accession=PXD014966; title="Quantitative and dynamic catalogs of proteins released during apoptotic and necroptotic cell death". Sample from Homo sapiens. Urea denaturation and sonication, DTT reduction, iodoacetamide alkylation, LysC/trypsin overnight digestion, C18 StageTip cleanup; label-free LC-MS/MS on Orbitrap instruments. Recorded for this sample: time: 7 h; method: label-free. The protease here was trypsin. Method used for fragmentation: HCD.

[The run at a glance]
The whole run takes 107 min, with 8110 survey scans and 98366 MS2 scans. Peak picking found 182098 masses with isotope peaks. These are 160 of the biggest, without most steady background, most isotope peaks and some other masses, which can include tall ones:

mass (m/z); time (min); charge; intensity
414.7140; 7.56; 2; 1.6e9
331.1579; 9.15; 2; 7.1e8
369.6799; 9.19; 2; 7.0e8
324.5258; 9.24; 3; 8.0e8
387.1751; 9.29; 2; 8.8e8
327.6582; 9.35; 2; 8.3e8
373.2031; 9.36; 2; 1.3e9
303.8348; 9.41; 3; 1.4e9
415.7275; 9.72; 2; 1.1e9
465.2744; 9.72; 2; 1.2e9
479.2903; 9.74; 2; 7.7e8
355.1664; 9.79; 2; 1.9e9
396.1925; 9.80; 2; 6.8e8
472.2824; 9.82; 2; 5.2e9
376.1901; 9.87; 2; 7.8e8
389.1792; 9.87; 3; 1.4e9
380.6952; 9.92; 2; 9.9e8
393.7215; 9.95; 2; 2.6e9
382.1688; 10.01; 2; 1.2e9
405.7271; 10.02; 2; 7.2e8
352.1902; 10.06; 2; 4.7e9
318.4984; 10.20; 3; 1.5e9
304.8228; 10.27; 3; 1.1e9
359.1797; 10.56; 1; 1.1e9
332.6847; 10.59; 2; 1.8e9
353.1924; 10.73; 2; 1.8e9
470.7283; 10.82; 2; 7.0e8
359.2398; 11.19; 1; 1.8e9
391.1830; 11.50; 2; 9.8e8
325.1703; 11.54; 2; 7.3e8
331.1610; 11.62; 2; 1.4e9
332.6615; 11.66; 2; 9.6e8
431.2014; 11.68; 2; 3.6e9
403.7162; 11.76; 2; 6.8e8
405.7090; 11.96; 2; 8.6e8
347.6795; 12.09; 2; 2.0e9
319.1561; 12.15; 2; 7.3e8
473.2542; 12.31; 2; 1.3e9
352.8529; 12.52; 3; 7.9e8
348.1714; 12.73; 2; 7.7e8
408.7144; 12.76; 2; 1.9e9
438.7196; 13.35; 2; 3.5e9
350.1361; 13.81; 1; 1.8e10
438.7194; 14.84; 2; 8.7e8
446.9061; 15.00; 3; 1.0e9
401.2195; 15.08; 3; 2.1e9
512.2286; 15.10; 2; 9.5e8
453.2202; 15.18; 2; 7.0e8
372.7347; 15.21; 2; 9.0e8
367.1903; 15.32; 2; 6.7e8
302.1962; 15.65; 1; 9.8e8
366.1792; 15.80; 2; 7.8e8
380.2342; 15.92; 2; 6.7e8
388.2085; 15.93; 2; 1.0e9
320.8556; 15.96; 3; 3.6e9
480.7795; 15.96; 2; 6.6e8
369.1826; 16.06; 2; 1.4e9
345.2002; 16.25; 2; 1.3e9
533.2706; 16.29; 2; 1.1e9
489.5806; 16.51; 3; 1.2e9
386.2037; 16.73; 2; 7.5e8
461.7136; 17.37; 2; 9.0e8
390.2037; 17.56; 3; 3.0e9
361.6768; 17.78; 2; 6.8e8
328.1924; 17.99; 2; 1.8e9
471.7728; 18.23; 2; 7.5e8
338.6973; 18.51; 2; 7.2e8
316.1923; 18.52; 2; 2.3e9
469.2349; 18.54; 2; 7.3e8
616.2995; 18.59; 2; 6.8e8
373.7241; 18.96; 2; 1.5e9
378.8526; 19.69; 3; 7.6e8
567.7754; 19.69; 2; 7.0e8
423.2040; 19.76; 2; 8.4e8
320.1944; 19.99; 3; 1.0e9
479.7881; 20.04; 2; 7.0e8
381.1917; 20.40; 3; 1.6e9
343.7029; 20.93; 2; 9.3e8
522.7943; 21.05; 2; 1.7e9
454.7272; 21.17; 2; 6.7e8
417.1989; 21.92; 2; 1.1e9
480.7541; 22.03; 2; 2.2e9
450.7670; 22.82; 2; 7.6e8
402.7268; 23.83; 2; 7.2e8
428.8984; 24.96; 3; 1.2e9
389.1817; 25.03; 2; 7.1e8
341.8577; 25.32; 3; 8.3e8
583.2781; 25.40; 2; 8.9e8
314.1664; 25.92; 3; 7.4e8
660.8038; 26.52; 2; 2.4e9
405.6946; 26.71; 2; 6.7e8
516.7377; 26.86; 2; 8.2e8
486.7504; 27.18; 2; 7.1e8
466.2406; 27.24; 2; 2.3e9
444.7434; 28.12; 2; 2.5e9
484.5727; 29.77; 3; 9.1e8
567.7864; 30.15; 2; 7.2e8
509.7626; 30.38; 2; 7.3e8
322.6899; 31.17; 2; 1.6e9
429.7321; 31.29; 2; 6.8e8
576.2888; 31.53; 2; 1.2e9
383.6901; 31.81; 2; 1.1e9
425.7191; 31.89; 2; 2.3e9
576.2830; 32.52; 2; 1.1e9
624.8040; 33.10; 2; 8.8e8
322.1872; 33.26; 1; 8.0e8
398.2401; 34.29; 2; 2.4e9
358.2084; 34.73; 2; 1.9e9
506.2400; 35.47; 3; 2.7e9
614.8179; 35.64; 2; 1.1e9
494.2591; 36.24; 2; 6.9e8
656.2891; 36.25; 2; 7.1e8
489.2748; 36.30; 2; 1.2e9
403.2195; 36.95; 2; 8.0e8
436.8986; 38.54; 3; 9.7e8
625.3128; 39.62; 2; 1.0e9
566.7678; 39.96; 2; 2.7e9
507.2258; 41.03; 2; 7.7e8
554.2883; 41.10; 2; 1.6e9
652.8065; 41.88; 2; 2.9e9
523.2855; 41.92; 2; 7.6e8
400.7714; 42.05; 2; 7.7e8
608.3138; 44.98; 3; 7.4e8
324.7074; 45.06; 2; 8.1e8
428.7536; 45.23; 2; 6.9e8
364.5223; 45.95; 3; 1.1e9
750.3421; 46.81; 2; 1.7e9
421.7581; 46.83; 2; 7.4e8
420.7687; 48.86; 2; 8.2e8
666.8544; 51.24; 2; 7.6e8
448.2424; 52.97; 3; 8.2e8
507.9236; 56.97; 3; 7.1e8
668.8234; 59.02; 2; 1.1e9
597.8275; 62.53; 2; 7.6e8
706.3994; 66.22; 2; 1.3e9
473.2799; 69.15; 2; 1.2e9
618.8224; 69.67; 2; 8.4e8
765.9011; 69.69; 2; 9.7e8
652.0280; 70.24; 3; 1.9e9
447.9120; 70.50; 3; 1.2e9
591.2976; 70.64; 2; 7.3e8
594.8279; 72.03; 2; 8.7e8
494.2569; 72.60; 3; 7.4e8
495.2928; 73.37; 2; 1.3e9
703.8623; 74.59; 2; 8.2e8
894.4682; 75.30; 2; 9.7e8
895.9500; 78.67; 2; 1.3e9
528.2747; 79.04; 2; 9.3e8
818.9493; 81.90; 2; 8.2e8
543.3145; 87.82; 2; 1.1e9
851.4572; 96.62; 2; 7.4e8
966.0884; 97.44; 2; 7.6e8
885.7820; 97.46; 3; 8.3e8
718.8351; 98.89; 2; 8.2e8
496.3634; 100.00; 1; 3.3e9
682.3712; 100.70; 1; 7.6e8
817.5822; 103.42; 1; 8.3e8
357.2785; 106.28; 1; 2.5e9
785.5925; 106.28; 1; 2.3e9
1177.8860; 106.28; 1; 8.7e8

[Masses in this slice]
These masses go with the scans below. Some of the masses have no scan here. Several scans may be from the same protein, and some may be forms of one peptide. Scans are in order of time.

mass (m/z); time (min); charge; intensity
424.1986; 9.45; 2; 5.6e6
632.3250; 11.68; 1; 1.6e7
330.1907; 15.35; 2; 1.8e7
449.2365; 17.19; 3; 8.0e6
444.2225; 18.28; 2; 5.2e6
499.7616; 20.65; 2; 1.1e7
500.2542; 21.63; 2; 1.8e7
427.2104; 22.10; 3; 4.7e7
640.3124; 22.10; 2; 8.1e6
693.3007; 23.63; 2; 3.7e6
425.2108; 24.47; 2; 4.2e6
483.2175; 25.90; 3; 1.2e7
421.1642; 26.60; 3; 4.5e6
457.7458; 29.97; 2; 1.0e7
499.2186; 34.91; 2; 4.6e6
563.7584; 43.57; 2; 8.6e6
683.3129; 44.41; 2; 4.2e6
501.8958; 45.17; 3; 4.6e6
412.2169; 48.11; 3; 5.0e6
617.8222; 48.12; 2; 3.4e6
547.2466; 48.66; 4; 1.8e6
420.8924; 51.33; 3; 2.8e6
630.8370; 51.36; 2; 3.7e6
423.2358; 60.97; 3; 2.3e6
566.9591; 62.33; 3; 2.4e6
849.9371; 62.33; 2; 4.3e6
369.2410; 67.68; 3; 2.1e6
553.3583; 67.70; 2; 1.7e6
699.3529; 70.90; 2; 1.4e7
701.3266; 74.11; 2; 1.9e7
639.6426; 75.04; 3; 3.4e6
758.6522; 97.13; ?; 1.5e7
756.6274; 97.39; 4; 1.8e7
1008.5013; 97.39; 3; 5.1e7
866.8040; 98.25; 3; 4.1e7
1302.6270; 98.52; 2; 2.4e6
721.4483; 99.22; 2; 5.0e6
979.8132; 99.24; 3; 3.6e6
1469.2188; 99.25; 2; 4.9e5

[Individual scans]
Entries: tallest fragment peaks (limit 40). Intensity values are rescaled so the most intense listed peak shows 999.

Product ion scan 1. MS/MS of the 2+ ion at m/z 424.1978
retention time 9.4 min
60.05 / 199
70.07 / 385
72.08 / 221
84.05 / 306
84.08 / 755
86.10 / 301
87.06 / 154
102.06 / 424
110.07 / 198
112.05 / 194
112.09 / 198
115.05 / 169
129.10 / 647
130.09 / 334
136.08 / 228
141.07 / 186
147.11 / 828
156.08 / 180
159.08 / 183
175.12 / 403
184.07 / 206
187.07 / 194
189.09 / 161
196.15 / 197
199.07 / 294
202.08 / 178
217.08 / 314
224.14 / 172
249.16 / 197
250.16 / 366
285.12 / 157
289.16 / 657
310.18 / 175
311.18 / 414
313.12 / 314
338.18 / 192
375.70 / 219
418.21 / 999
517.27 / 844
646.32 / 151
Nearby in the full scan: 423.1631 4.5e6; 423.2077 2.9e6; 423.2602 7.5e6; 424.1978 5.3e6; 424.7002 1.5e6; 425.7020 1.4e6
Candidate sequences:
* GGSEVEGGR [high, 99%]
Peaks accounted for:
  60.05 imm S
  72.08 imm V
  84.05 imm E-H2O
  87.06 a2
  102.06 imm E
  112.09 imm R-NH3
  115.05 b2
  175.12 y1
  184.07 b3-H2O
  202.08 b3
  289.16 y3
  313.12 b4-H2O
  418.21 y4
  517.27 y5
  646.32 y6

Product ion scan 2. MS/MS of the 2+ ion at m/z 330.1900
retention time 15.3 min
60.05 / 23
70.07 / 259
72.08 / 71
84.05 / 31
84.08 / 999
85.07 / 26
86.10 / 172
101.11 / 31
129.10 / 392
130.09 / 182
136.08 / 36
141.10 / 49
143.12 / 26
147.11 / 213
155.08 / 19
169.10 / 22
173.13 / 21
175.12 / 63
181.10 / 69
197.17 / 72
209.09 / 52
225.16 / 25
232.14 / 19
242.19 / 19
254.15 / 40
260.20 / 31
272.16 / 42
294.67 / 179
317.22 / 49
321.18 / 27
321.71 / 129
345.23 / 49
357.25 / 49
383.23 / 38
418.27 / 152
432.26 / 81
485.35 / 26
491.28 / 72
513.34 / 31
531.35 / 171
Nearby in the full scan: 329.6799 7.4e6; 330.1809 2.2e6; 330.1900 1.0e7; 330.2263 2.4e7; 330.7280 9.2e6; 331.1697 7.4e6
Candidate sequences:
* APGLSSK [fairly high, 85%]
* something else [very low, 15%]
Peaks accounted for:
  60.05 imm S
  70.07 imm P
  84.08 imm K-NH3
  86.10 imm L/I
  101.11 imm K
  129.10 y1-H2O
  130.09 y1-NH3
  141.10 a2
  147.11 y1
  169.10 b2
  294.67 y6²⁺
  321.18 y3
  491.28 y5

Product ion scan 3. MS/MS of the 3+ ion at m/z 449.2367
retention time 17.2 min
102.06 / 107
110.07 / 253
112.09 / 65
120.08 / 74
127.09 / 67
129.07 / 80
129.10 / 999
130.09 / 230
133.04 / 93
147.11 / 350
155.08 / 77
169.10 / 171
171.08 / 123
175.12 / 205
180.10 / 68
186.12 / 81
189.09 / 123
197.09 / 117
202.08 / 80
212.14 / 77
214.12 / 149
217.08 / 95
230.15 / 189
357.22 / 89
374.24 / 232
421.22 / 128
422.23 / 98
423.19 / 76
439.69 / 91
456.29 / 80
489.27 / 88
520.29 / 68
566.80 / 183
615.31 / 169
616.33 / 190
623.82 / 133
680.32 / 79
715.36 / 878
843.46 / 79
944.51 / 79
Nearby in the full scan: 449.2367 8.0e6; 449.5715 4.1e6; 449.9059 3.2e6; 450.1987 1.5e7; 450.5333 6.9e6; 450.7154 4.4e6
Candidate sequences:
* VNSTTKPEDGGLK [high, 99%]
Peaks accounted for:
  102.06 imm E
  129.10 y1-H2O
  130.09 y1-NH3
  147.11 y1
  171.08 internal ST-H2O
  186.12 a2
  189.09 internal ST
  197.09 b2-NH3
  202.08 internal NS
  212.14 internal TK-H2O
  214.12 b2
  230.15 internal TK
  374.24 y4
  422.23 y8²⁺
  489.27 y5
  566.80 y11²⁺
  615.31 y12-NH3²⁺
  623.82 y12²⁺
  715.36 y7
  843.46 y8
  944.51 y9

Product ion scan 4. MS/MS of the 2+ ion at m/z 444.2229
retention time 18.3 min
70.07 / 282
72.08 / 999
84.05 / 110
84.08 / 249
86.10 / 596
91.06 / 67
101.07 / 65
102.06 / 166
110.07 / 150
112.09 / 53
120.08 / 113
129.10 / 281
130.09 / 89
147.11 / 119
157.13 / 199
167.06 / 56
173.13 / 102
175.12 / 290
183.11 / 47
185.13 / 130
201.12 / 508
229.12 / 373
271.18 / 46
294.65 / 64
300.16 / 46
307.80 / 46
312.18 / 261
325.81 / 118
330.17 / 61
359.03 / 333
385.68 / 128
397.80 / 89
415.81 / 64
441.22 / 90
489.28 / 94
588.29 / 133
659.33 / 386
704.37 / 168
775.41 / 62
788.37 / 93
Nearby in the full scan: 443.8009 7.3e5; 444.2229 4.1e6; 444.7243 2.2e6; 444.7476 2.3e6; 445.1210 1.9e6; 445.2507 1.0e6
Candidate sequences:
* VEAFEHR [high, 99%]
Peaks accounted for:
  72.08 imm V
  84.05 imm E-H2O
  102.06 imm E
  110.07 imm H
  112.09 imm R-NH3
  120.08 imm F
  175.12 y1
  201.12 a2
  229.12 b2
  294.65 y4²⁺
  300.16 b3
  312.18 y2
  385.68 y6-H2O²⁺
  441.22 y3
  588.29 y4
  659.33 y5
  788.37 y6

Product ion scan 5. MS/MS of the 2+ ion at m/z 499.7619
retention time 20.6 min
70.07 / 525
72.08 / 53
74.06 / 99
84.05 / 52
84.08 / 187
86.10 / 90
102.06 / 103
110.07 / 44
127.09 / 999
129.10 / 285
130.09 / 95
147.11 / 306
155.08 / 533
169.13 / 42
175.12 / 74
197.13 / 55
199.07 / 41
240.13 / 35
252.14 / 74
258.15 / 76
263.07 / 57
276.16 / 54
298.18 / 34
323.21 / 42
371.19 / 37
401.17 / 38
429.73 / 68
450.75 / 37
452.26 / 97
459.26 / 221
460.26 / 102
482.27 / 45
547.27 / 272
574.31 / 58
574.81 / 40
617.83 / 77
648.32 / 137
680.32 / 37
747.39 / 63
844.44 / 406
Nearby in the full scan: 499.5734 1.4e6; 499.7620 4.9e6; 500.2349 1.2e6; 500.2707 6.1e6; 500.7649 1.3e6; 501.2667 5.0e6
Candidate sequences:
* GPPVTPSSEK [high, 99%]
Peaks accounted for:
  70.07 imm P
  72.08 imm V
  74.06 imm T
  84.05 imm E-H2O
  84.08 imm K-NH3
  102.06 imm E
  127.09 a2
  129.10 y1-H2O
  130.09 y1-NH3
  147.11 y1
  155.08 b2
  169.13 internal PV-CO
  197.13 internal PV
  252.14 b3
  258.15 y2-H2O
  276.16 y2
  298.18 internal PVT
  401.17 internal PSSE
  452.26 b5
  482.27 internal PVTPS
  547.27 y5
  648.32 y6
  747.39 y7
  844.44 y8

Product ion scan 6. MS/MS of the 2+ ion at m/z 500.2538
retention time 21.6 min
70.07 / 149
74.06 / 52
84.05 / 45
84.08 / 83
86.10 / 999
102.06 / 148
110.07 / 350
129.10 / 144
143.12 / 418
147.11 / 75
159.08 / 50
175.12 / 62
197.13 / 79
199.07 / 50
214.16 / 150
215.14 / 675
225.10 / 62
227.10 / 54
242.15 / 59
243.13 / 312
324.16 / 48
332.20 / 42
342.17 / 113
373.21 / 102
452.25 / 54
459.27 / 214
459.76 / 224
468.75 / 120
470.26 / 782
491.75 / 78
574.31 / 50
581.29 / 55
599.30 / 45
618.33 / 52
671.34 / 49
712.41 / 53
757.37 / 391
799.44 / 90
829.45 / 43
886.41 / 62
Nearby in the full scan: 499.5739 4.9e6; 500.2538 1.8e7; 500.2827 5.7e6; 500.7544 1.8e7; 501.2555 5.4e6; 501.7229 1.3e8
Candidate sequences:
* LESAEPPEK [high, 99%]
Peaks accounted for:
  70.07 imm P
  84.05 imm E-H2O
  84.08 imm K-NH3
  86.10 imm L/I
  102.06 imm E
  129.10 y1-H2O
  147.11 y1
  159.08 internal SA
  215.14 a2
  227.10 internal EP
  243.13 b2
  324.16 internal EPP
  373.21 y3
  452.25 y4-H2O
  470.26 y4
  581.29 y5-H2O
  599.30 y5
  757.37 y7
  886.41 y8

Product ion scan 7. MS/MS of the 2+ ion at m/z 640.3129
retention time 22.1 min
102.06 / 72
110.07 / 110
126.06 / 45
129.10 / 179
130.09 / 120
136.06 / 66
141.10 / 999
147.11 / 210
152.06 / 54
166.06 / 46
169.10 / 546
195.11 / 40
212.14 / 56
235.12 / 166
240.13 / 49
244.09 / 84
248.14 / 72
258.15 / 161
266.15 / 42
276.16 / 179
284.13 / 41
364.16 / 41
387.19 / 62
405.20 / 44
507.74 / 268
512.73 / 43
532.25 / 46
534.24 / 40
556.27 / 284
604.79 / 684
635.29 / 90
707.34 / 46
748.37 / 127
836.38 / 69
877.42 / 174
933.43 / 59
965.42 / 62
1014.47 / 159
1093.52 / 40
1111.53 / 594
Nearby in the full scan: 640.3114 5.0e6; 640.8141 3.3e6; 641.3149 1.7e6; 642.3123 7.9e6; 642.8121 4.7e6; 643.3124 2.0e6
Candidate sequences:
* APPHELTEEEK [high, 99%]
Peaks accounted for:
  102.06 imm E
  110.07 imm H
  129.10 y1-H2O
  130.09 y1-NH3
  141.10 a2
  147.11 y1
  169.10 b2
  195.11 internal PP
  235.12 internal PH
  248.14 b3-H2O
  258.15 y2-H2O
  266.15 b3
  276.16 y2
  364.16 internal PHE
  387.19 y3-H2O
  405.20 y3
  507.74 y8²⁺
  532.25 b5
  534.24 y4
  556.27 y9²⁺
  604.79 y10²⁺
  635.29 y5
  707.34 internal PHELTE
  748.37 y6
  877.42 y7
  1014.47 y8
  1093.52 y9-H2O
  1111.53 y9

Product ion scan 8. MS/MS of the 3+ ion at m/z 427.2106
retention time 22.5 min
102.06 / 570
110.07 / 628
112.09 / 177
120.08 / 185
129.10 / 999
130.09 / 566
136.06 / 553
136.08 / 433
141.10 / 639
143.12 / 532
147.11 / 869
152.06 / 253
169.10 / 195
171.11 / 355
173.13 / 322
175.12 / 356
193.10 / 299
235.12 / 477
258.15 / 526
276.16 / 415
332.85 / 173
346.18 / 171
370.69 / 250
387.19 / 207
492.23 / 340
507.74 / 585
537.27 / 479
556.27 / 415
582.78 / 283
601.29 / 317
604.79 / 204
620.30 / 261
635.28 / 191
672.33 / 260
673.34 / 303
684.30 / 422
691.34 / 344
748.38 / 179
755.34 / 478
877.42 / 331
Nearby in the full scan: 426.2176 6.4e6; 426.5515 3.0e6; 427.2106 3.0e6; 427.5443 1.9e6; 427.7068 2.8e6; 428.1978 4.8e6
Same neutral mass as scan 7, in a different charge state and at about the same time. The peaks in common include that scan's y1, y2, y5, y6, y7, y8²⁺, y9²⁺ and y10²⁺.
Candidate sequences:
* APPHELTEEEK [high, 99%]
Peaks accounted for:
  102.06 imm E
  110.07 imm H
  129.10 y1-H2O
  130.09 y1-NH3
  141.10 a2
  147.11 y1
  169.10 b2
  258.15 y2-H2O
  276.16 y2
  387.19 y3-H2O
  507.74 y8²⁺
  556.27 y9²⁺
  604.79 y10²⁺
  635.28 y5
  748.38 y6
  877.42 y7

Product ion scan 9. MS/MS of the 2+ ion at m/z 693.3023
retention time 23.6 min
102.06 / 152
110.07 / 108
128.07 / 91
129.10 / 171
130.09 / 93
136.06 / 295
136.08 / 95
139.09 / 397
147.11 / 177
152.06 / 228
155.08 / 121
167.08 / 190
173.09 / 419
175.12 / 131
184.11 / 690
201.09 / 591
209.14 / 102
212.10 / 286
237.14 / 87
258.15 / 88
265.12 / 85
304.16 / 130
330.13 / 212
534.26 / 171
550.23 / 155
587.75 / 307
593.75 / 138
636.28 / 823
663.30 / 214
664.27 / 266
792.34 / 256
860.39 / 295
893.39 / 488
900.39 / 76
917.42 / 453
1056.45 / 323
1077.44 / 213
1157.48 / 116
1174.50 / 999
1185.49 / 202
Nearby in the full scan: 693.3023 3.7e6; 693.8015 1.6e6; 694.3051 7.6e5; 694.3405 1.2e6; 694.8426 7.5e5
Candidate sequences:
* (cam)-GPPC(cam)GPVNC(cam)NEK [medium, 80%]
* something else [very low, 20%]
Peaks accounted for:
  102.06 imm E
  129.10 y1-H2O
  130.09 y1-NH3
  147.11 y1
  155.08 internal GP
  184.11 a2
  212.10 b2
  258.15 y2-H2O
  550.23 y4
  587.75 y10²⁺
  636.28 y11²⁺
  664.27 y5
  860.39 y7
  900.39 y8-NH3
  917.42 y8
  1077.44 y9
  1157.48 y10-NH3
  1174.50 y10

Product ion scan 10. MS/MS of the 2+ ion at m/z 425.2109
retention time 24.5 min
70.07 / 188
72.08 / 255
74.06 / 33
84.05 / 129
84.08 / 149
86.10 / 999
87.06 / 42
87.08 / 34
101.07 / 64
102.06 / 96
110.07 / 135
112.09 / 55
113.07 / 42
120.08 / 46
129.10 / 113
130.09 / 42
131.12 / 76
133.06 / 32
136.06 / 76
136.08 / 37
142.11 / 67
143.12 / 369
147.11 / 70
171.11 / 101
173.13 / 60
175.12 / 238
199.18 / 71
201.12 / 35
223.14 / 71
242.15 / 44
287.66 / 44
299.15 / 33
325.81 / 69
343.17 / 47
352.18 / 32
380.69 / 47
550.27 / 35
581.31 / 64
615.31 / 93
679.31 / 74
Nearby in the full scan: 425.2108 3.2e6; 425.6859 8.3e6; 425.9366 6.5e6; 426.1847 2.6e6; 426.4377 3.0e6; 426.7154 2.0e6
Candidate sequences:
* AVELM(ox)DR [fairly high, 90%]
Peaks accounted for:
  72.08 imm V
  84.05 imm E-H2O
  86.10 imm L/I
  102.06 imm E
  112.09 imm R-NH3
  143.12 a2
  171.11 b2
  175.12 y1
  380.69 y6-H2O²⁺
  550.27 y4
  615.31 y5-CH4SO
  679.31 y5

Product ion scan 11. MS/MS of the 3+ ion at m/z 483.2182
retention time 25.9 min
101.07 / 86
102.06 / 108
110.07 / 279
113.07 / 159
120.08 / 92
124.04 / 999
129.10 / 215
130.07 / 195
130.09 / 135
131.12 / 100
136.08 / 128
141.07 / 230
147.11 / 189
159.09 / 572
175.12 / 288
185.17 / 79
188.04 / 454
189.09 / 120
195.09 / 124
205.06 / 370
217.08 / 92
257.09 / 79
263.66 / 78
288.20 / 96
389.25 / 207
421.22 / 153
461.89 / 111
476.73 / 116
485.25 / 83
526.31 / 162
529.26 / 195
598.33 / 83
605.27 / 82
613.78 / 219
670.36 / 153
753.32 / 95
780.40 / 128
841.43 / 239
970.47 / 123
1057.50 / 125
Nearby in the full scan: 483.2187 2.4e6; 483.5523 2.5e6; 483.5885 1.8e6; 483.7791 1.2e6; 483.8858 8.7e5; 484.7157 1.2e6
Candidate sequences:
* GM(ox)WSEGNGSHTIR [high, 99%]
Peaks accounted for:
  102.06 imm E
  110.07 imm H
  141.07 b2-CH4SO
  159.09 imm W
  175.12 y1
  189.09 internal SE-CO
  205.06 b2
  217.08 internal SE
  263.66 y4²⁺
  288.20 y2
  389.25 y3
  421.22 y8²⁺
  461.89 prec-CH4SO³⁺
  476.73 y9-H2O²⁺
  526.31 y4
  529.26 y10²⁺
  613.78 y11-NH3²⁺
  670.36 y6
  841.43 y8
  970.47 y9
  1057.50 y10

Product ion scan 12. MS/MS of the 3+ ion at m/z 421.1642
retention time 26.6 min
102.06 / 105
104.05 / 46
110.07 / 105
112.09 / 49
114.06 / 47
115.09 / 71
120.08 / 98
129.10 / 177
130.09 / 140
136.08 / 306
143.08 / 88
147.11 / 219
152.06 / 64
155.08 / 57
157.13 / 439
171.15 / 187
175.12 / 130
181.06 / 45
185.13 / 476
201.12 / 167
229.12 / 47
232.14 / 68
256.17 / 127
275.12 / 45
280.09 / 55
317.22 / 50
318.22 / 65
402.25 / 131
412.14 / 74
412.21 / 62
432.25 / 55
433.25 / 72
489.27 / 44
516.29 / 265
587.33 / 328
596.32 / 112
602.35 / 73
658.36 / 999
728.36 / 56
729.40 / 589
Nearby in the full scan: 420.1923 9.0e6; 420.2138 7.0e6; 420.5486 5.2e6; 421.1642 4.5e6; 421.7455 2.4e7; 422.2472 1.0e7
Candidate sequences: unknown
Part of the spectrum fits: IAAANGIGR, charge 2, m/z 421.75; its peaks: y1 175.12, b2 185.13, y2 232.14, b3 256.17, y4 402.25, y5 516.29, y6 587.33, y7 658.36, y8 729.40

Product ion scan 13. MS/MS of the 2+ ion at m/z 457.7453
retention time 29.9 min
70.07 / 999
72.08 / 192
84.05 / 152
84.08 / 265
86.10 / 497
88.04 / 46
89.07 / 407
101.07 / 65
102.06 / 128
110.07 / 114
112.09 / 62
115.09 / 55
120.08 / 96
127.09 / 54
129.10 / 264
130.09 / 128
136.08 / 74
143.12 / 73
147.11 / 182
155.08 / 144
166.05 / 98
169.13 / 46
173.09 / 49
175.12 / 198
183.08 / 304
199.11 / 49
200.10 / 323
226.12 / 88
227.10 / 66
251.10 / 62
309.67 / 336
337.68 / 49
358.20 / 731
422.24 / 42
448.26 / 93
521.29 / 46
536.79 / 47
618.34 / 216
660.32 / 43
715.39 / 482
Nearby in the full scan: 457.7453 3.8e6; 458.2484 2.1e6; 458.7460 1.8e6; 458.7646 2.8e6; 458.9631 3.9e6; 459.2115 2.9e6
Candidate sequences:
* AQPPQAFR [fairly high, 95%]
Peaks accounted for:
  70.07 imm P
  84.05 imm Q-NH3
  101.07 imm Q
  112.09 imm R-NH3
  120.08 imm F
  175.12 y1
  183.08 b2-NH3
  200.10 b2
  226.12 internal QP
  309.67 y5²⁺
  358.20 y6²⁺
  521.29 y4
  618.34 y5
  715.39 y6

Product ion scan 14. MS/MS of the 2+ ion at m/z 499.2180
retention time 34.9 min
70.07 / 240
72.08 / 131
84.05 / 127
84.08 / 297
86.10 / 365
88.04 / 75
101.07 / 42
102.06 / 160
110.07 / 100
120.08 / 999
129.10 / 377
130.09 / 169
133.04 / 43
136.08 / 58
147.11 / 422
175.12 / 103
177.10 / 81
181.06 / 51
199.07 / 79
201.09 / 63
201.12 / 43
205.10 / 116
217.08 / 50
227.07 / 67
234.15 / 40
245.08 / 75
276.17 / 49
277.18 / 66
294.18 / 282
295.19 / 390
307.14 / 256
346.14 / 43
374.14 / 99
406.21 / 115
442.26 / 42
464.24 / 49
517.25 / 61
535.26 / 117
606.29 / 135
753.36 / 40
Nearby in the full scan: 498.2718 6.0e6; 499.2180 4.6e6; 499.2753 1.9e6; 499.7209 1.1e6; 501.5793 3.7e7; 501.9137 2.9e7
Candidate sequences:
* EDFAEVC(cam)K [high, 99%]
Peaks accounted for:
  72.08 imm V
  84.05 imm E-H2O
  84.08 imm K-NH3
  88.04 imm D
  102.06 a1
  120.08 imm F
  129.10 y1-H2O
  130.09 y1-NH3
  133.04 imm C(cam)
  147.11 y1
  201.09 internal AE
  217.08 a2
  227.07 b2-H2O
  245.08 b2
  307.14 y2
  374.14 b3-H2O
  406.21 y3
  517.25 y4-H2O
  535.26 y4
  606.29 y5
  753.36 y6

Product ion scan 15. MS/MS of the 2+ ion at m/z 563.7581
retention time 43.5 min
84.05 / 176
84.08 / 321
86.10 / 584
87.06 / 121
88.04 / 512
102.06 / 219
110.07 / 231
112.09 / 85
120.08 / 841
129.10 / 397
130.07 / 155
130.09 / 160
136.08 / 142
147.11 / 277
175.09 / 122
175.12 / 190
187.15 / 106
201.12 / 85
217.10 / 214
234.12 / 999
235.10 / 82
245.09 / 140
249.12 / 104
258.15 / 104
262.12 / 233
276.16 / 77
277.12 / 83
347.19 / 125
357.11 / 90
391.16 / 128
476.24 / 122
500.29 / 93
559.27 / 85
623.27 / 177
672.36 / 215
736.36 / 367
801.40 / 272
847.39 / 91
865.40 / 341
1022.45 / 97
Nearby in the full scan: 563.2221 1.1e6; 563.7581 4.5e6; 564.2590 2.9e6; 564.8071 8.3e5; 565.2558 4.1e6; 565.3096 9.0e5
Candidate sequences:
* NFELM(ox)EAEK [high, 99%]
Peaks accounted for:
  84.05 imm E-H2O
  84.08 imm K-NH3
  86.10 imm L/I
  87.06 a1
  102.06 imm E
  120.08 imm F
  129.10 y1-H2O
  130.09 y1-NH3
  147.11 y1
  234.12 a2
  245.09 b2-NH3
  249.12 internal FE-CO
  258.15 y2-H2O
  262.12 b2
  276.16 y2
  277.12 internal FE
  347.19 y3
  391.16 b3
  476.24 y4
  559.27 y5-CH4SO
  623.27 y5
  672.36 y6-CH4SO
  736.36 y6
  801.40 y7-CH4SO
  847.39 y7-H2O
  865.40 y7

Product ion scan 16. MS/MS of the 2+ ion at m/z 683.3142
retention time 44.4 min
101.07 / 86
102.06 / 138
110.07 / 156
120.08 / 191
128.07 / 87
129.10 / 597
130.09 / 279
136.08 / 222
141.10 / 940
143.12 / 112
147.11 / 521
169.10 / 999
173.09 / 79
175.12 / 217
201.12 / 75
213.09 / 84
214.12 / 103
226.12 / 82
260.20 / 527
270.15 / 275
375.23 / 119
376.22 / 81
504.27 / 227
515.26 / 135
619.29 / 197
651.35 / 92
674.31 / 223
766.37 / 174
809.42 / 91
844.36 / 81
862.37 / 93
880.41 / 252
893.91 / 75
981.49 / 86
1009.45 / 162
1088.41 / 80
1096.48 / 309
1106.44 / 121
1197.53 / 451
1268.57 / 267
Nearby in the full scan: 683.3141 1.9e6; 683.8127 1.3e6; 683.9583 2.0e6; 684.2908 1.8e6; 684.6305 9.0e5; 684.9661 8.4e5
Candidate sequences:
* PATSENFDEDLK [high, 99%]
Peaks accounted for:
  102.06 imm E
  120.08 imm F
  129.10 y1-H2O
  130.09 y1-NH3
  141.10 a2
  147.11 y1
  169.10 b2
  173.09 internal AT
  260.20 y2
  270.15 b3
  375.23 y3
  504.27 y4
  619.29 y5
  674.31 prec-H2O²⁺
  766.37 y6
  844.36 b8-H2O
  862.37 b8
  880.41 y7
  1009.45 y8
  1088.41 b10-H2O
  1096.48 y9
  1106.44 b10
  1197.53 y10
  1268.57 y11

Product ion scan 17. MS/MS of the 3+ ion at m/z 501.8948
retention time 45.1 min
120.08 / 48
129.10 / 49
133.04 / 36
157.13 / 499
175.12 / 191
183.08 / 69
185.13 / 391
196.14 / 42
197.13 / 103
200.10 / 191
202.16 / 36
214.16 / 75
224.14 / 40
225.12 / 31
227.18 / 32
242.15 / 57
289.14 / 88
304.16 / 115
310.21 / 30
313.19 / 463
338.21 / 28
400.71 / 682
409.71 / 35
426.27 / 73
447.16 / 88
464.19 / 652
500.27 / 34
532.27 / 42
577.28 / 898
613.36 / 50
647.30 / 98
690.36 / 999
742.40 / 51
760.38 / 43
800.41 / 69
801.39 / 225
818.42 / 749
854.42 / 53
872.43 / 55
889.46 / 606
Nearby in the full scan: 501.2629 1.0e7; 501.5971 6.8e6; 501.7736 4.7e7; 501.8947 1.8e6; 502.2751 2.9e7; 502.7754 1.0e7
Candidate sequences: no reliable match
Part of the spectrum fits: KLEELELDEQQK, charge 3, m/z 501.26; its peaks: b4 500.27, y4 532.27, b5 613.36, y5 647.30, b6 742.40, y6 760.38

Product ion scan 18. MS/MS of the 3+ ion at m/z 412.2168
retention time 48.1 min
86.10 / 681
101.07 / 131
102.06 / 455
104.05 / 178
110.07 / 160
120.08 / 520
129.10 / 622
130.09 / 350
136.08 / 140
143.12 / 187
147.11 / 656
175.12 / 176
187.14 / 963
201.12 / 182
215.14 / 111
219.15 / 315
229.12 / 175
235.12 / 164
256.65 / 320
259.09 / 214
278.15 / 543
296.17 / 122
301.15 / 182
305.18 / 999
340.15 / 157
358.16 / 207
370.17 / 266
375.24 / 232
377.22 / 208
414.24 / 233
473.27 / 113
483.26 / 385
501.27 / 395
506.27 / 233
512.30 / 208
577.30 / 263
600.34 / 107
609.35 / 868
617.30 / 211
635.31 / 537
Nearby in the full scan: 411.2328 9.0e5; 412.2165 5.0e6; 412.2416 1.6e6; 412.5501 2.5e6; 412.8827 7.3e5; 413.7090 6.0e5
Candidate sequences:
* KGDLSVEEVMK [high, 99%]
Peaks accounted for:
  86.10 imm L/I
  102.06 imm E
  104.05 imm M
  129.10 y1-H2O
  130.09 y1-NH3
  147.11 y1
  278.15 y2
  301.15 b3
  340.15 internal VEE-H2O
  358.16 internal VEE
  377.22 y3
  414.24 b4
  473.27 a5
  483.26 b5-H2O
  501.27 b5
  506.27 y4
  600.34 b6
  617.30 y5-H2O
  635.31 y5

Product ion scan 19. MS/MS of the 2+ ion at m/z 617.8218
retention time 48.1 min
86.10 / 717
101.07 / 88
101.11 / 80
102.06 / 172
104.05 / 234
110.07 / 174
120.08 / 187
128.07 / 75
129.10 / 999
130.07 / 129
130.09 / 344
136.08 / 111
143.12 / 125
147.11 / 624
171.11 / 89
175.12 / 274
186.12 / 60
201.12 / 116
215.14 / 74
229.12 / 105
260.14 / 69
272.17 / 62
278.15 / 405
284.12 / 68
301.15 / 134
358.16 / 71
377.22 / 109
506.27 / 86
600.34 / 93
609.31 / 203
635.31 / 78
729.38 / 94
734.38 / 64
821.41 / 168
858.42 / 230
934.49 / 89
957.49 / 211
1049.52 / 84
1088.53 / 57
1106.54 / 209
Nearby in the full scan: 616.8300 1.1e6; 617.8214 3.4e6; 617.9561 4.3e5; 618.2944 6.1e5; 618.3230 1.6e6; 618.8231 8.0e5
The same neutral mass as scan 18, at another charge and at about the same time. Recurring here: that scan's b3, b6, y1, y2, y3, y4 and y5.
Candidate sequences:
* KGDLSVEEVMK [high, 99%]
Peaks accounted for:
  86.10 imm L/I
  101.11 a1
  102.06 imm E
  104.05 imm M
  129.10 y1-H2O
  130.09 y1-NH3
  147.11 y1
  186.12 b2
  201.12 internal LS
  229.12 internal DL
  260.14 y2-H2O
  278.15 y2
  284.12 b3-NH3
  301.15 b3
  358.16 internal VEE
  377.22 y3
  506.27 y4
  600.34 b6
  609.31 prec-NH3²⁺
  635.31 y5
  729.38 b7
  734.38 y6
  821.41 y7
  858.42 b8
  934.49 y8
  957.49 b9
  1049.52 y9
  1088.53 b10
  1106.54 y10

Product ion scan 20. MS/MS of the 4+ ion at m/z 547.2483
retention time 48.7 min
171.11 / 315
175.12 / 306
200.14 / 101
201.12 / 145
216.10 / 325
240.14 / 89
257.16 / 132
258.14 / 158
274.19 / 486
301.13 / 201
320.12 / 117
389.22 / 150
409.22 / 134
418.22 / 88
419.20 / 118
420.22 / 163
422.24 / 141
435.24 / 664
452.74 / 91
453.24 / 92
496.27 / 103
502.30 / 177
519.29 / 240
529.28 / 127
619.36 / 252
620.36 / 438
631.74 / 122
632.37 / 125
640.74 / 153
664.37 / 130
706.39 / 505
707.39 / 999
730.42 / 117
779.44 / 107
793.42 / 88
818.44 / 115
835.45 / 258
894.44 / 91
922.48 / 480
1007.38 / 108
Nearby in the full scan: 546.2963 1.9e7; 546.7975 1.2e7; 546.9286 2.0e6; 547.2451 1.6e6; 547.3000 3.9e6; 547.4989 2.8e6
Candidate sequences:
* YHTC(cam)HNEHSNLEELFQK [fairly high, 90%]
Peaks accounted for:
  257.16 y2-H2O
  258.14 y2-NH3
  301.13 b2
  422.24 y3
  631.74 b10-H2O²⁺
  640.74 b10²⁺
  664.37 y5
  793.42 y6

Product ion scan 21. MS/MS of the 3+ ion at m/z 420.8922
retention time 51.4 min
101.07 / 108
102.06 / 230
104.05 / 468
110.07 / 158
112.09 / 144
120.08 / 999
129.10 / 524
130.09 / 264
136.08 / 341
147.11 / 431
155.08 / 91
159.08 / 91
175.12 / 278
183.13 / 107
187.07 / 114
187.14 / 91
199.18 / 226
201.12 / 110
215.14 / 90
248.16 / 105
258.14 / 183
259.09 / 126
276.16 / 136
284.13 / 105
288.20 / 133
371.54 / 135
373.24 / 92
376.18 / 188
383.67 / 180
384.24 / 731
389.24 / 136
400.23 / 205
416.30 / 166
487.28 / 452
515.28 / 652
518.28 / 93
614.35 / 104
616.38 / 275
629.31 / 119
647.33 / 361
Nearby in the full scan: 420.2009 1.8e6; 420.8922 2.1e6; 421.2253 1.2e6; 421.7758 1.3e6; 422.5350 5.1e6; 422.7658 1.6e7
Candidate sequences:
* RINMVEELEK [high, 99%]
Peaks accounted for:
  102.06 imm E
  104.05 imm M
  112.09 imm R-NH3
  129.10 y1-H2O
  130.09 y1-NH3
  147.11 y1
  258.14 b4²⁺
  276.16 y2
  384.24 b3
  389.24 y3
  487.28 a4
  515.28 b4
  518.28 y4
  629.31 y5-H2O
  647.33 y5

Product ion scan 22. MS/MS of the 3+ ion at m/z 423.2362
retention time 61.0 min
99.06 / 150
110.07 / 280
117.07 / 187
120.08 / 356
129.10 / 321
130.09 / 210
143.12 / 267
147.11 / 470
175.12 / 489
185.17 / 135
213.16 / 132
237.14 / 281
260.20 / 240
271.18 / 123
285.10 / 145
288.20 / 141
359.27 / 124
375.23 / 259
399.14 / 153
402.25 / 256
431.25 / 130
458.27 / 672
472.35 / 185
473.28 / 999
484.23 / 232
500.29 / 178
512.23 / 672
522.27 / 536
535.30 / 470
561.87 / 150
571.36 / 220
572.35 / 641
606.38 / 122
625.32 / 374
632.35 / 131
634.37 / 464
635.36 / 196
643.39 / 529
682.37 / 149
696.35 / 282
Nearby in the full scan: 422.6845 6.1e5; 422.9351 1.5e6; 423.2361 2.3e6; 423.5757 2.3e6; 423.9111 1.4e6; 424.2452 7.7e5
Candidate sequences:
* HM(ox)GGILAVANIR [high, 99%]
Peaks accounted for:
  110.07 imm H
  175.12 y1
  271.18 y2-NH3
  285.10 b2
  288.20 y2
  399.14 b4
  402.25 y3
  473.28 y4
  484.23 a5
  512.23 b5
  572.35 y5
  625.32 b6
  632.35 b7-CH4SO
  643.39 y6
  696.35 b7
Likely co-fragmented peptide: VHIGQVIM(ox)SIR, charge 3, m/z 423.58; its peaks: b2 237.14, y3 375.23, y4 522.27, b5 535.30, b6 634.37, y5 635.36

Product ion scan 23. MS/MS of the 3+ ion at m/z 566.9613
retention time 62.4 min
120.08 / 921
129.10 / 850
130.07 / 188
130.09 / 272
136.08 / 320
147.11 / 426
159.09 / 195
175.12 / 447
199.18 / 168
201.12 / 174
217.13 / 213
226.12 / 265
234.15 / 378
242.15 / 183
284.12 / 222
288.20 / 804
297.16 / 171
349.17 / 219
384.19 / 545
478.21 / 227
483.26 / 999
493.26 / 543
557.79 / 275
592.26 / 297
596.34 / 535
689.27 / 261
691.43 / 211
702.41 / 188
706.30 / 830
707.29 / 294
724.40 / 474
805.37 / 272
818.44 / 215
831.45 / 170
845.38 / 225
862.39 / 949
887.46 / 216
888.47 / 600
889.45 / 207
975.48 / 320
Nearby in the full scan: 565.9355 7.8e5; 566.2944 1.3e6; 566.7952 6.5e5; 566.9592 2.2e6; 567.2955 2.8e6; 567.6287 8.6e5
Candidate sequences:
* SPQAVLQLGVNNEDSK [high, 99%]
Peaks accounted for:
  129.10 y1-H2O
  130.09 y1-NH3
  147.11 y1
  226.12 internal PQ
  234.15 y2
  242.15 internal LQ
  297.16 internal PQA
  349.17 y3
  384.19 b4
  478.21 y4
  483.26 b5
  592.26 y5
  596.34 b6
  689.27 y6-NH3
  706.30 y6
  724.40 b7
  805.37 y7
  862.39 y8
  975.48 y9

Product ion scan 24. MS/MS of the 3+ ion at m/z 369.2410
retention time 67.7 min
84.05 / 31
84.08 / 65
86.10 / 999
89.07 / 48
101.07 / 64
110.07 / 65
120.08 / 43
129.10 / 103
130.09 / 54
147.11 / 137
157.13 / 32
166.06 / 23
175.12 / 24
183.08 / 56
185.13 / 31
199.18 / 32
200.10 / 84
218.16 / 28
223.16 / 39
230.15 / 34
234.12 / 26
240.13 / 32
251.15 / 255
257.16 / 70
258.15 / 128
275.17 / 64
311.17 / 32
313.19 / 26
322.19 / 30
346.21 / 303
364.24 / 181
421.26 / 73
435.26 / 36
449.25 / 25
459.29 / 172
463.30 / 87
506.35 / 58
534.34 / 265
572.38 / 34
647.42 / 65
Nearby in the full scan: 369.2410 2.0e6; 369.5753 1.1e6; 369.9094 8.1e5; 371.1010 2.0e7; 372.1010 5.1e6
Candidate sequences:
* LHIVALIAQK [high, 99%]
Peaks accounted for:
  84.05 imm Q-NH3
  84.08 imm K-NH3
  86.10 imm L/I
  101.07 imm Q
  110.07 imm H
  129.10 y1-H2O
  130.09 y1-NH3
  147.11 y1
  157.13 internal AL-CO
  185.13 internal AL
  200.10 internal AQ
  223.16 a2
  230.15 y4²⁺
  251.15 b2
  257.16 y2-H2O
  258.15 y2-NH3
  275.17 y2
  313.19 internal IAQ
  346.21 y3
  364.24 b3
  421.26 internal HIVA
  459.29 y4
  463.30 b4
  506.35 a5
  534.34 b5
  572.38 y5
  647.42 b6

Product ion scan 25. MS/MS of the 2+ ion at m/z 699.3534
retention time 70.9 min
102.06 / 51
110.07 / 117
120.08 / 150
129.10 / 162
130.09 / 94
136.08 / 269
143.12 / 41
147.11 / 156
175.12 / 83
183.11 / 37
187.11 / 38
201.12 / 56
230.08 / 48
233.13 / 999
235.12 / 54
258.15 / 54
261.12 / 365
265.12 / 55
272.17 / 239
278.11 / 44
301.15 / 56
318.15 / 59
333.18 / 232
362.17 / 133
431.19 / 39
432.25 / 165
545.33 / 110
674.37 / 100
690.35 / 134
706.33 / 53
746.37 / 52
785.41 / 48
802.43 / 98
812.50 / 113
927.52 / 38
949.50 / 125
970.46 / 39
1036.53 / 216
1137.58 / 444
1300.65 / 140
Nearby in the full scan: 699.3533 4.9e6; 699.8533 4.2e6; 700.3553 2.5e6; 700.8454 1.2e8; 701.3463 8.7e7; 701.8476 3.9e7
Candidate sequences:
* PYTSFQELVGEK [high, 99%]
Peaks accounted for:
  102.06 imm E
  120.08 imm F
  129.10 y1-H2O
  130.09 y1-NH3
  136.08 imm Y
  147.11 y1
  233.13 a2
  258.15 y2-H2O
  261.12 b2
  265.12 internal YT
  333.18 y3
  362.17 b3
  431.19 b4-H2O
  432.25 y4
  545.33 y5
  674.37 y6
  690.35 prec-H2O²⁺
  785.41 y7-NH3
  802.43 y7
  949.50 y8
  1036.53 y9
  1137.58 y10
  1300.65 y11

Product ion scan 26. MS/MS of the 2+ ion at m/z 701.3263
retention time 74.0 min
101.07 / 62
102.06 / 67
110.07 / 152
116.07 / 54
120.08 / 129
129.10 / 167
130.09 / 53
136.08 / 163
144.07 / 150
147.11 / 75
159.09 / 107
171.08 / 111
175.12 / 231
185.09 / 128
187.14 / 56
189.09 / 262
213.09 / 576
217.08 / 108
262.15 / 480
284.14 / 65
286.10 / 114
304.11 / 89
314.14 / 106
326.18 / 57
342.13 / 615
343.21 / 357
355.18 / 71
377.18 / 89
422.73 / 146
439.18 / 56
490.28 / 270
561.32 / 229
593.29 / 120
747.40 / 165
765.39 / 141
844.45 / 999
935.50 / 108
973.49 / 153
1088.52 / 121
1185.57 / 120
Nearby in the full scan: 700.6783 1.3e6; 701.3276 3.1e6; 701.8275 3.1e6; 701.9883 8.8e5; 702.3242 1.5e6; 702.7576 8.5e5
Candidate sequences:
* DTPDEPWAFPAR [high, 99%]
Peaks accounted for:
  102.06 imm E
  120.08 imm F
  159.09 imm W
  175.12 y1
  185.09 internal PD-CO
  189.09 a2
  213.09 internal PD
  217.08 b2
  284.14 internal PW
  314.14 b3
  326.18 y3-NH3
  342.13 internal PDE
  343.21 y3
  355.18 internal PWA
  422.73 y7²⁺
  439.18 internal PDEP
  490.28 y4
  561.32 y5
  593.29 y10²⁺
  747.40 y6
  844.45 y7
  973.49 y8
  1088.52 y9
  1185.57 y10

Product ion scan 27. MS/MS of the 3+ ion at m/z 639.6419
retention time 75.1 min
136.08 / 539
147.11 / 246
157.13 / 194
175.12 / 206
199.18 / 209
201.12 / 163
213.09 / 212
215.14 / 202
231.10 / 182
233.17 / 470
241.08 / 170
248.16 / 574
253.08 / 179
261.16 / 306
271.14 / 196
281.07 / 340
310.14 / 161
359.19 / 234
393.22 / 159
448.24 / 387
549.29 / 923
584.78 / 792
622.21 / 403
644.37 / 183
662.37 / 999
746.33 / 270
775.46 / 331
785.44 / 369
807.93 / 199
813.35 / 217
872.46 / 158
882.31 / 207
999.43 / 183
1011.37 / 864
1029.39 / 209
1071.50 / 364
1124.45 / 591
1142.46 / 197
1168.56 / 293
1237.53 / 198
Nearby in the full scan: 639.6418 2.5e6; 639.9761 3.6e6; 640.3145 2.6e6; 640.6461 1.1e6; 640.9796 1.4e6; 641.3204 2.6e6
Candidate sequences:
* EEDEHPYELLLTAETK [fairly high, 90%]
Peaks accounted for:
  136.08 imm Y
  147.11 y1
  215.14 internal LT
  231.10 a2
  241.08 b2-H2O
  248.16 y2
  359.19 y3-H2O
  448.24 y4
  549.29 y5
  622.21 b5-H2O
  644.37 y6-H2O
  662.37 y6
  775.46 y7
  1011.37 b8-H2O
  1029.39 b8
  1124.45 b9-H2O
  1142.46 b9
  1237.53 b10-H2O

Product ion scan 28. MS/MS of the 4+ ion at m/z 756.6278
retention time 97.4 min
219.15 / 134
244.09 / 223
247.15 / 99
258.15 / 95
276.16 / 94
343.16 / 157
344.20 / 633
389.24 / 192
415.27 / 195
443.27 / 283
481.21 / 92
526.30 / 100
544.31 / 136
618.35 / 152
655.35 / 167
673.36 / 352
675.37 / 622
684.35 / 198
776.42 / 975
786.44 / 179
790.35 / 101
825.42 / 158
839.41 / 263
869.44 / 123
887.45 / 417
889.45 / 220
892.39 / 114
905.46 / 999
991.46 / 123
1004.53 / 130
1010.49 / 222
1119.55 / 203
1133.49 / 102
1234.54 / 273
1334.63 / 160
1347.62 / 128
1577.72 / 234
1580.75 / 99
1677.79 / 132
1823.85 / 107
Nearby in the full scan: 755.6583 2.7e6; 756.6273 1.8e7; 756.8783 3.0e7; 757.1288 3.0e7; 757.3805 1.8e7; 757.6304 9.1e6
Candidate sequences:
* PVFVTEITDDLHFYVQDVETGTQLEK [high, 99%]
Peaks accounted for:
  219.15 internal VF-CO
  244.09 internal QD
  247.15 internal VF
  258.15 y2-H2O
  276.16 y2
  343.16 internal VQD
  344.20 b3
  389.24 y3
  415.27 a4
  443.27 b4
  481.21 internal DDLH
  526.30 b5-H2O
  544.31 b5
  618.35 y5
  655.35 b6-H2O
  673.36 b6
  675.37 y6
  684.35 b12²⁺
  776.42 y7
  786.44 b7
  839.41 b14²⁺
  887.45 y8-H2O
  905.46 y8
  1004.53 y9
  1010.49 b17²⁺
  1119.55 y10

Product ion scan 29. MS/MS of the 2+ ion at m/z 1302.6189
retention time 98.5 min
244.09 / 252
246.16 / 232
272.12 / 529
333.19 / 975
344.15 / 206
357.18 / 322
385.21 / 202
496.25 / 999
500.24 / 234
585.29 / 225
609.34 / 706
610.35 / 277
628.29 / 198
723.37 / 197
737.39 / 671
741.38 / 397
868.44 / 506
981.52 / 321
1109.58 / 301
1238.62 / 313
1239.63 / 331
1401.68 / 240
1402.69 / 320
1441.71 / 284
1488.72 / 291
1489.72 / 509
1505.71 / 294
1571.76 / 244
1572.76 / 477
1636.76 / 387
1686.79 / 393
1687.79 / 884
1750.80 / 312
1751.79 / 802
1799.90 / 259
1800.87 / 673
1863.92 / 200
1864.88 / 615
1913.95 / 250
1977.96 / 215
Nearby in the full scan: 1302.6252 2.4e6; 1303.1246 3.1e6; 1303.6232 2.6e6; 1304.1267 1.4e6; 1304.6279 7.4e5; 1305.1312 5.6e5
Candidate sequences:
* GVDLDQLLDM(ox)SYEQLMQLYSAR [high, 99%]
Peaks accounted for:
  244.09 internal DQ
  246.16 y2
  272.12 b3
  333.19 y3
  344.15 internal DLD
  357.18 internal LDQ
  385.21 b4
  496.25 y4
  500.24 b5
  609.34 y5
  628.29 b6
  723.37 b7-H2O
  737.39 y6
  741.38 b7
  868.44 y7
  981.52 y8
  1109.58 y9
  1238.62 y10
  1239.63 y10 13C
  1401.68 y11
  1402.69 y11 13C
  1488.72 y12
  1489.72 y12 13C
  1571.76 y13-CH4SO
  1686.79 y14-CH4SO

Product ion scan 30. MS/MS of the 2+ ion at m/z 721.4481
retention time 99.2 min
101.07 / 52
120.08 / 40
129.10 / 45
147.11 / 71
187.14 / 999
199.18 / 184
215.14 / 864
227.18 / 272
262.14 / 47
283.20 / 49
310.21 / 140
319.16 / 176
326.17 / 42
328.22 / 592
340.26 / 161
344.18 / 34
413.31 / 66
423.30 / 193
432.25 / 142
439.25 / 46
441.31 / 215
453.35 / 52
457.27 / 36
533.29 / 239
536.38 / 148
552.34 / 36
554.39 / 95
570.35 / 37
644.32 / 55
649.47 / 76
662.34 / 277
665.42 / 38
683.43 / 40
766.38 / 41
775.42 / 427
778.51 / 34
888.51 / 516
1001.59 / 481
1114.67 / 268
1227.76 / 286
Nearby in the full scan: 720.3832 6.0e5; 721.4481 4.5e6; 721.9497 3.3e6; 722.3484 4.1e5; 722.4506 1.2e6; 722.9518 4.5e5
Candidate sequences:
* TILLLLLETLGDK [high, 99%]
Peaks accounted for:
  129.10 y1-H2O
  147.11 y1
  187.14 a2
  199.18 internal IL-CO
  215.14 b2
  227.18 internal IL
  262.14 y2
  310.21 b3-H2O
  319.16 y3
  326.17 internal LET-H2O
  328.22 b3
  340.26 internal ILL
  344.18 internal LET
  413.31 a4
  423.30 b4-H2O
  432.25 y4
  441.31 b4
  453.35 internal ILLL
  457.27 internal LLET
  533.29 y5
  536.38 b5-H2O
  554.39 b5
  649.47 b6-H2O
  662.34 y6
  775.42 y7
  888.51 y8
  1001.59 y9
  1114.67 y10
  1227.76 y11

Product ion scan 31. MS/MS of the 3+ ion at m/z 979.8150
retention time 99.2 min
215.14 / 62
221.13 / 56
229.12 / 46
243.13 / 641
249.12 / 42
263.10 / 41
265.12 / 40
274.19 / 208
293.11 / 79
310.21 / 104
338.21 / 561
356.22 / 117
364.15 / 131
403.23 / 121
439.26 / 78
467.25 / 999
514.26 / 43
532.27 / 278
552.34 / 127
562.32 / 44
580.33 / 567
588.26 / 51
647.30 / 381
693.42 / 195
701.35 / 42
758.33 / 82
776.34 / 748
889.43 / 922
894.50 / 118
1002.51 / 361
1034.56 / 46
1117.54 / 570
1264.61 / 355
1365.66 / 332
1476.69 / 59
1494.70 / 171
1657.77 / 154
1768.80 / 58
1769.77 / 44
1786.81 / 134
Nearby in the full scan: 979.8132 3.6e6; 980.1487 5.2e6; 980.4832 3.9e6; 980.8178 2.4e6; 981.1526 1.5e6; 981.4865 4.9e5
Candidate sequences:
* (pyro)-QILEILNSTGVEYETFDILEDEEVR [high, 99%]
Peaks accounted for:
  215.14 internal LE-CO
  221.13 internal TF-CO
  229.12 internal VE
  243.13 internal LE
  249.12 internal TF
  263.10 internal FD
  265.12 internal EY-CO
  274.19 y2
  293.11 internal EY
  310.21 a3
  338.21 b3
  356.22 internal ILE
  364.15 internal TFD
  403.23 y3
  439.26 a4
  467.25 b4
  514.26 y4-H2O
  532.27 y4
  552.34 a5
  562.32 b5-H2O
  580.33 b5
  647.30 y5
  693.42 b6
  758.33 y6-H2O
  776.34 y6
  889.43 y7
  894.50 b8
  1002.51 y8
  1034.56 b10-H2O
  1117.54 y9
  1264.61 y10
  1365.66 y11
  1476.69 y12-H2O
  1494.70 y12
  1657.77 y13
  1768.80 y14-H2O
  1769.77 y14-NH3
  1786.81 y14

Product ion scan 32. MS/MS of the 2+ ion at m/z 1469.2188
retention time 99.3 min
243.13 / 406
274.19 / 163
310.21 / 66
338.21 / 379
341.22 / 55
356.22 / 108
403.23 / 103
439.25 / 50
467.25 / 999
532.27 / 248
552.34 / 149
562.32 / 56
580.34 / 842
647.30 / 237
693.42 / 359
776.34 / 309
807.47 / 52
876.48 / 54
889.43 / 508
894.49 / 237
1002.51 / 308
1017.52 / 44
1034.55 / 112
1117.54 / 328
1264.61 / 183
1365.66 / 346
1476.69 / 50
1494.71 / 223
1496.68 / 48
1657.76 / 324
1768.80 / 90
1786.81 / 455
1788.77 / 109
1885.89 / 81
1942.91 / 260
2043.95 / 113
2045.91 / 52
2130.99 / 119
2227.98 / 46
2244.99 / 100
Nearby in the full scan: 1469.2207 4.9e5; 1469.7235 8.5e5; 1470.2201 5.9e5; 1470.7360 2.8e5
The same neutral mass as scan 31, in a different charge state and at about the same time. The peaks in common include scan 31's y7, y8, y9, y10, y11, y12, y13 and y14.
Candidate sequences:
* (pyro)-QILEILNSTGVEYETFDILEDEEVR [high, 99%]
Peaks accounted for:
  243.13 internal LE
  274.19 y2
  310.21 a3
  338.21 b3
  341.22 internal ILN
  356.22 internal ILE
  403.23 y3
  439.25 a4
  467.25 b4
  532.27 y4
  552.34 a5
  562.32 b5-H2O
  580.34 b5
  647.30 y5
  693.42 b6
  776.34 y6
  807.47 b7
  876.48 b8-H2O
  889.43 y7
  894.49 b8
  1002.51 y8
  1034.55 b10-H2O
  1117.54 y9
  1264.61 y10
  1365.66 y11
  1476.69 y12-H2O
  1494.71 y12
  1657.76 y13
  1768.80 y14-H2O
  1786.81 y14
  1885.89 y15
  1942.91 y16
  2043.95 y17
  2130.99 y18
  2227.98 y19-NH3

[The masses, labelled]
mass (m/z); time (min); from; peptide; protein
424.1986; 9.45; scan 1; GGSEVEGGR; CLASP1
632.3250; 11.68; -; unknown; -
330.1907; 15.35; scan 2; APGLSSK; CKAP5
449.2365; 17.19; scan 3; VNSTTKPEDGGLK; DCAF1
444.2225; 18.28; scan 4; VEAFEHR; MTREX
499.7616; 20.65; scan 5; GPPVTPSSEK; CLASP1
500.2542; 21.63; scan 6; LESAEPPEK; ARID3A
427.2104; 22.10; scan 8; APPHELTEEEK; DYNC1I2
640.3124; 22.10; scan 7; APPHELTEEEK; DYNC1I2
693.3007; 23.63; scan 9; (cam)-GPPC(cam)GPVNC(cam)NEK (uncertain); PSME1, if the peptide is right
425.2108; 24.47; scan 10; AVELM(ox)DR; CKAP5
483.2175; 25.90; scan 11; GM(ox)WSEGNGSHTIR; SND1
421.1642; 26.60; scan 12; unknown; -
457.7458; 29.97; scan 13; AQPPQAFR; ARID3A
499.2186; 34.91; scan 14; EDFAEVC(cam)K; MMTAG2
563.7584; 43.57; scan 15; NFELM(ox)EAEK; ERLIN1
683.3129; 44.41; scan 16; PATSENFDEDLK; TMEM87B
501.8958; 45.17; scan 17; unknown; -
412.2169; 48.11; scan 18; KGDLSVEEVMK; KIAA1143
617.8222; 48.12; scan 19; KGDLSVEEVMK; KIAA1143
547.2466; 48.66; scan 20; YHTC(cam)HNEHSNLEELFQK; TMEM87B
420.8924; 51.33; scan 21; RINMVEELEK; KARS1
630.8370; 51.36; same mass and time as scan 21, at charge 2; RINMVEELEK; KARS1
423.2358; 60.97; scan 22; HM(ox)GGILAVANIR; PREP
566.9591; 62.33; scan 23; SPQAVLQLGVNNEDSK; COMMD10
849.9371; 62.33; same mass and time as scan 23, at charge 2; SPQAVLQLGVNNEDSK; COMMD10
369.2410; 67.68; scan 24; LHIVALIAQK; CKAP5
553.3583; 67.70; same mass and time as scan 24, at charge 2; LHIVALIAQK; CKAP5
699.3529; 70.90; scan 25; PYTSFQELVGEK; PTGS1
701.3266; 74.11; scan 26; DTPDEPWAFPAR; SND1
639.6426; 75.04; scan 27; EEDEHPYELLLTAETK; ANKS1A
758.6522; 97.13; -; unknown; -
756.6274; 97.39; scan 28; PVFVTEITDDLHFYVQDVETGTQLEK; SND1
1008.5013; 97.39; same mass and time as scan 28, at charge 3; PVFVTEITDDLHFYVQDVETGTQLEK; SND1
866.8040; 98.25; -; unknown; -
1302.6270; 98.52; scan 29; GVDLDQLLDM(ox)SYEQLMQLYSAR; RPS15
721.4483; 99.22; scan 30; TILLLLLETLGDK; CLASP1 (or a close relative)
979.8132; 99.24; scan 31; (pyro)-QILEILNSTGVEYETFDILEDEEVR; GLRX3
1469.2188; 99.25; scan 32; (pyro)-QILEILNSTGVEYETFDILEDEEVR; GLRX3

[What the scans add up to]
- Scans 1, 5 and 30: 3 peptides of CLIP-associating protein 1 (CLASP1, Q7Z460). These scans cover residues 707-716, 1230-1238 and 1346-1358 of its 1538 residues. 1 of the peptides could also come from a close relative.
- Scans 2, 10 and 24: 3 peptides of Cytoskeleton-associated protein 5 (CKAP5, Q14008). These scans cover residues 626-632, 662-671 and 1129-1135 of its 2032 residues.
- Scans 6 and 13: 2 peptides of AT-rich interactive domain-containing protein 3A (ARID3A, Q99856). These scans cover residues 177-184 and 453-461 of its 593 residues.
- Scans 11, 26 and 28: 3 peptides of Staphylococcal nuclease domain-containing protein 1 (SND1, Q7KZF4). These scans cover residues 72-83, 162-174 and 684-709 of its 910 residues.
- Scans 16 and 20: 2 peptides of Transmembrane protein 87B (TMEM87B, Q96K49). These scans cover residues 95-111 and 502-513 of its 555 residues.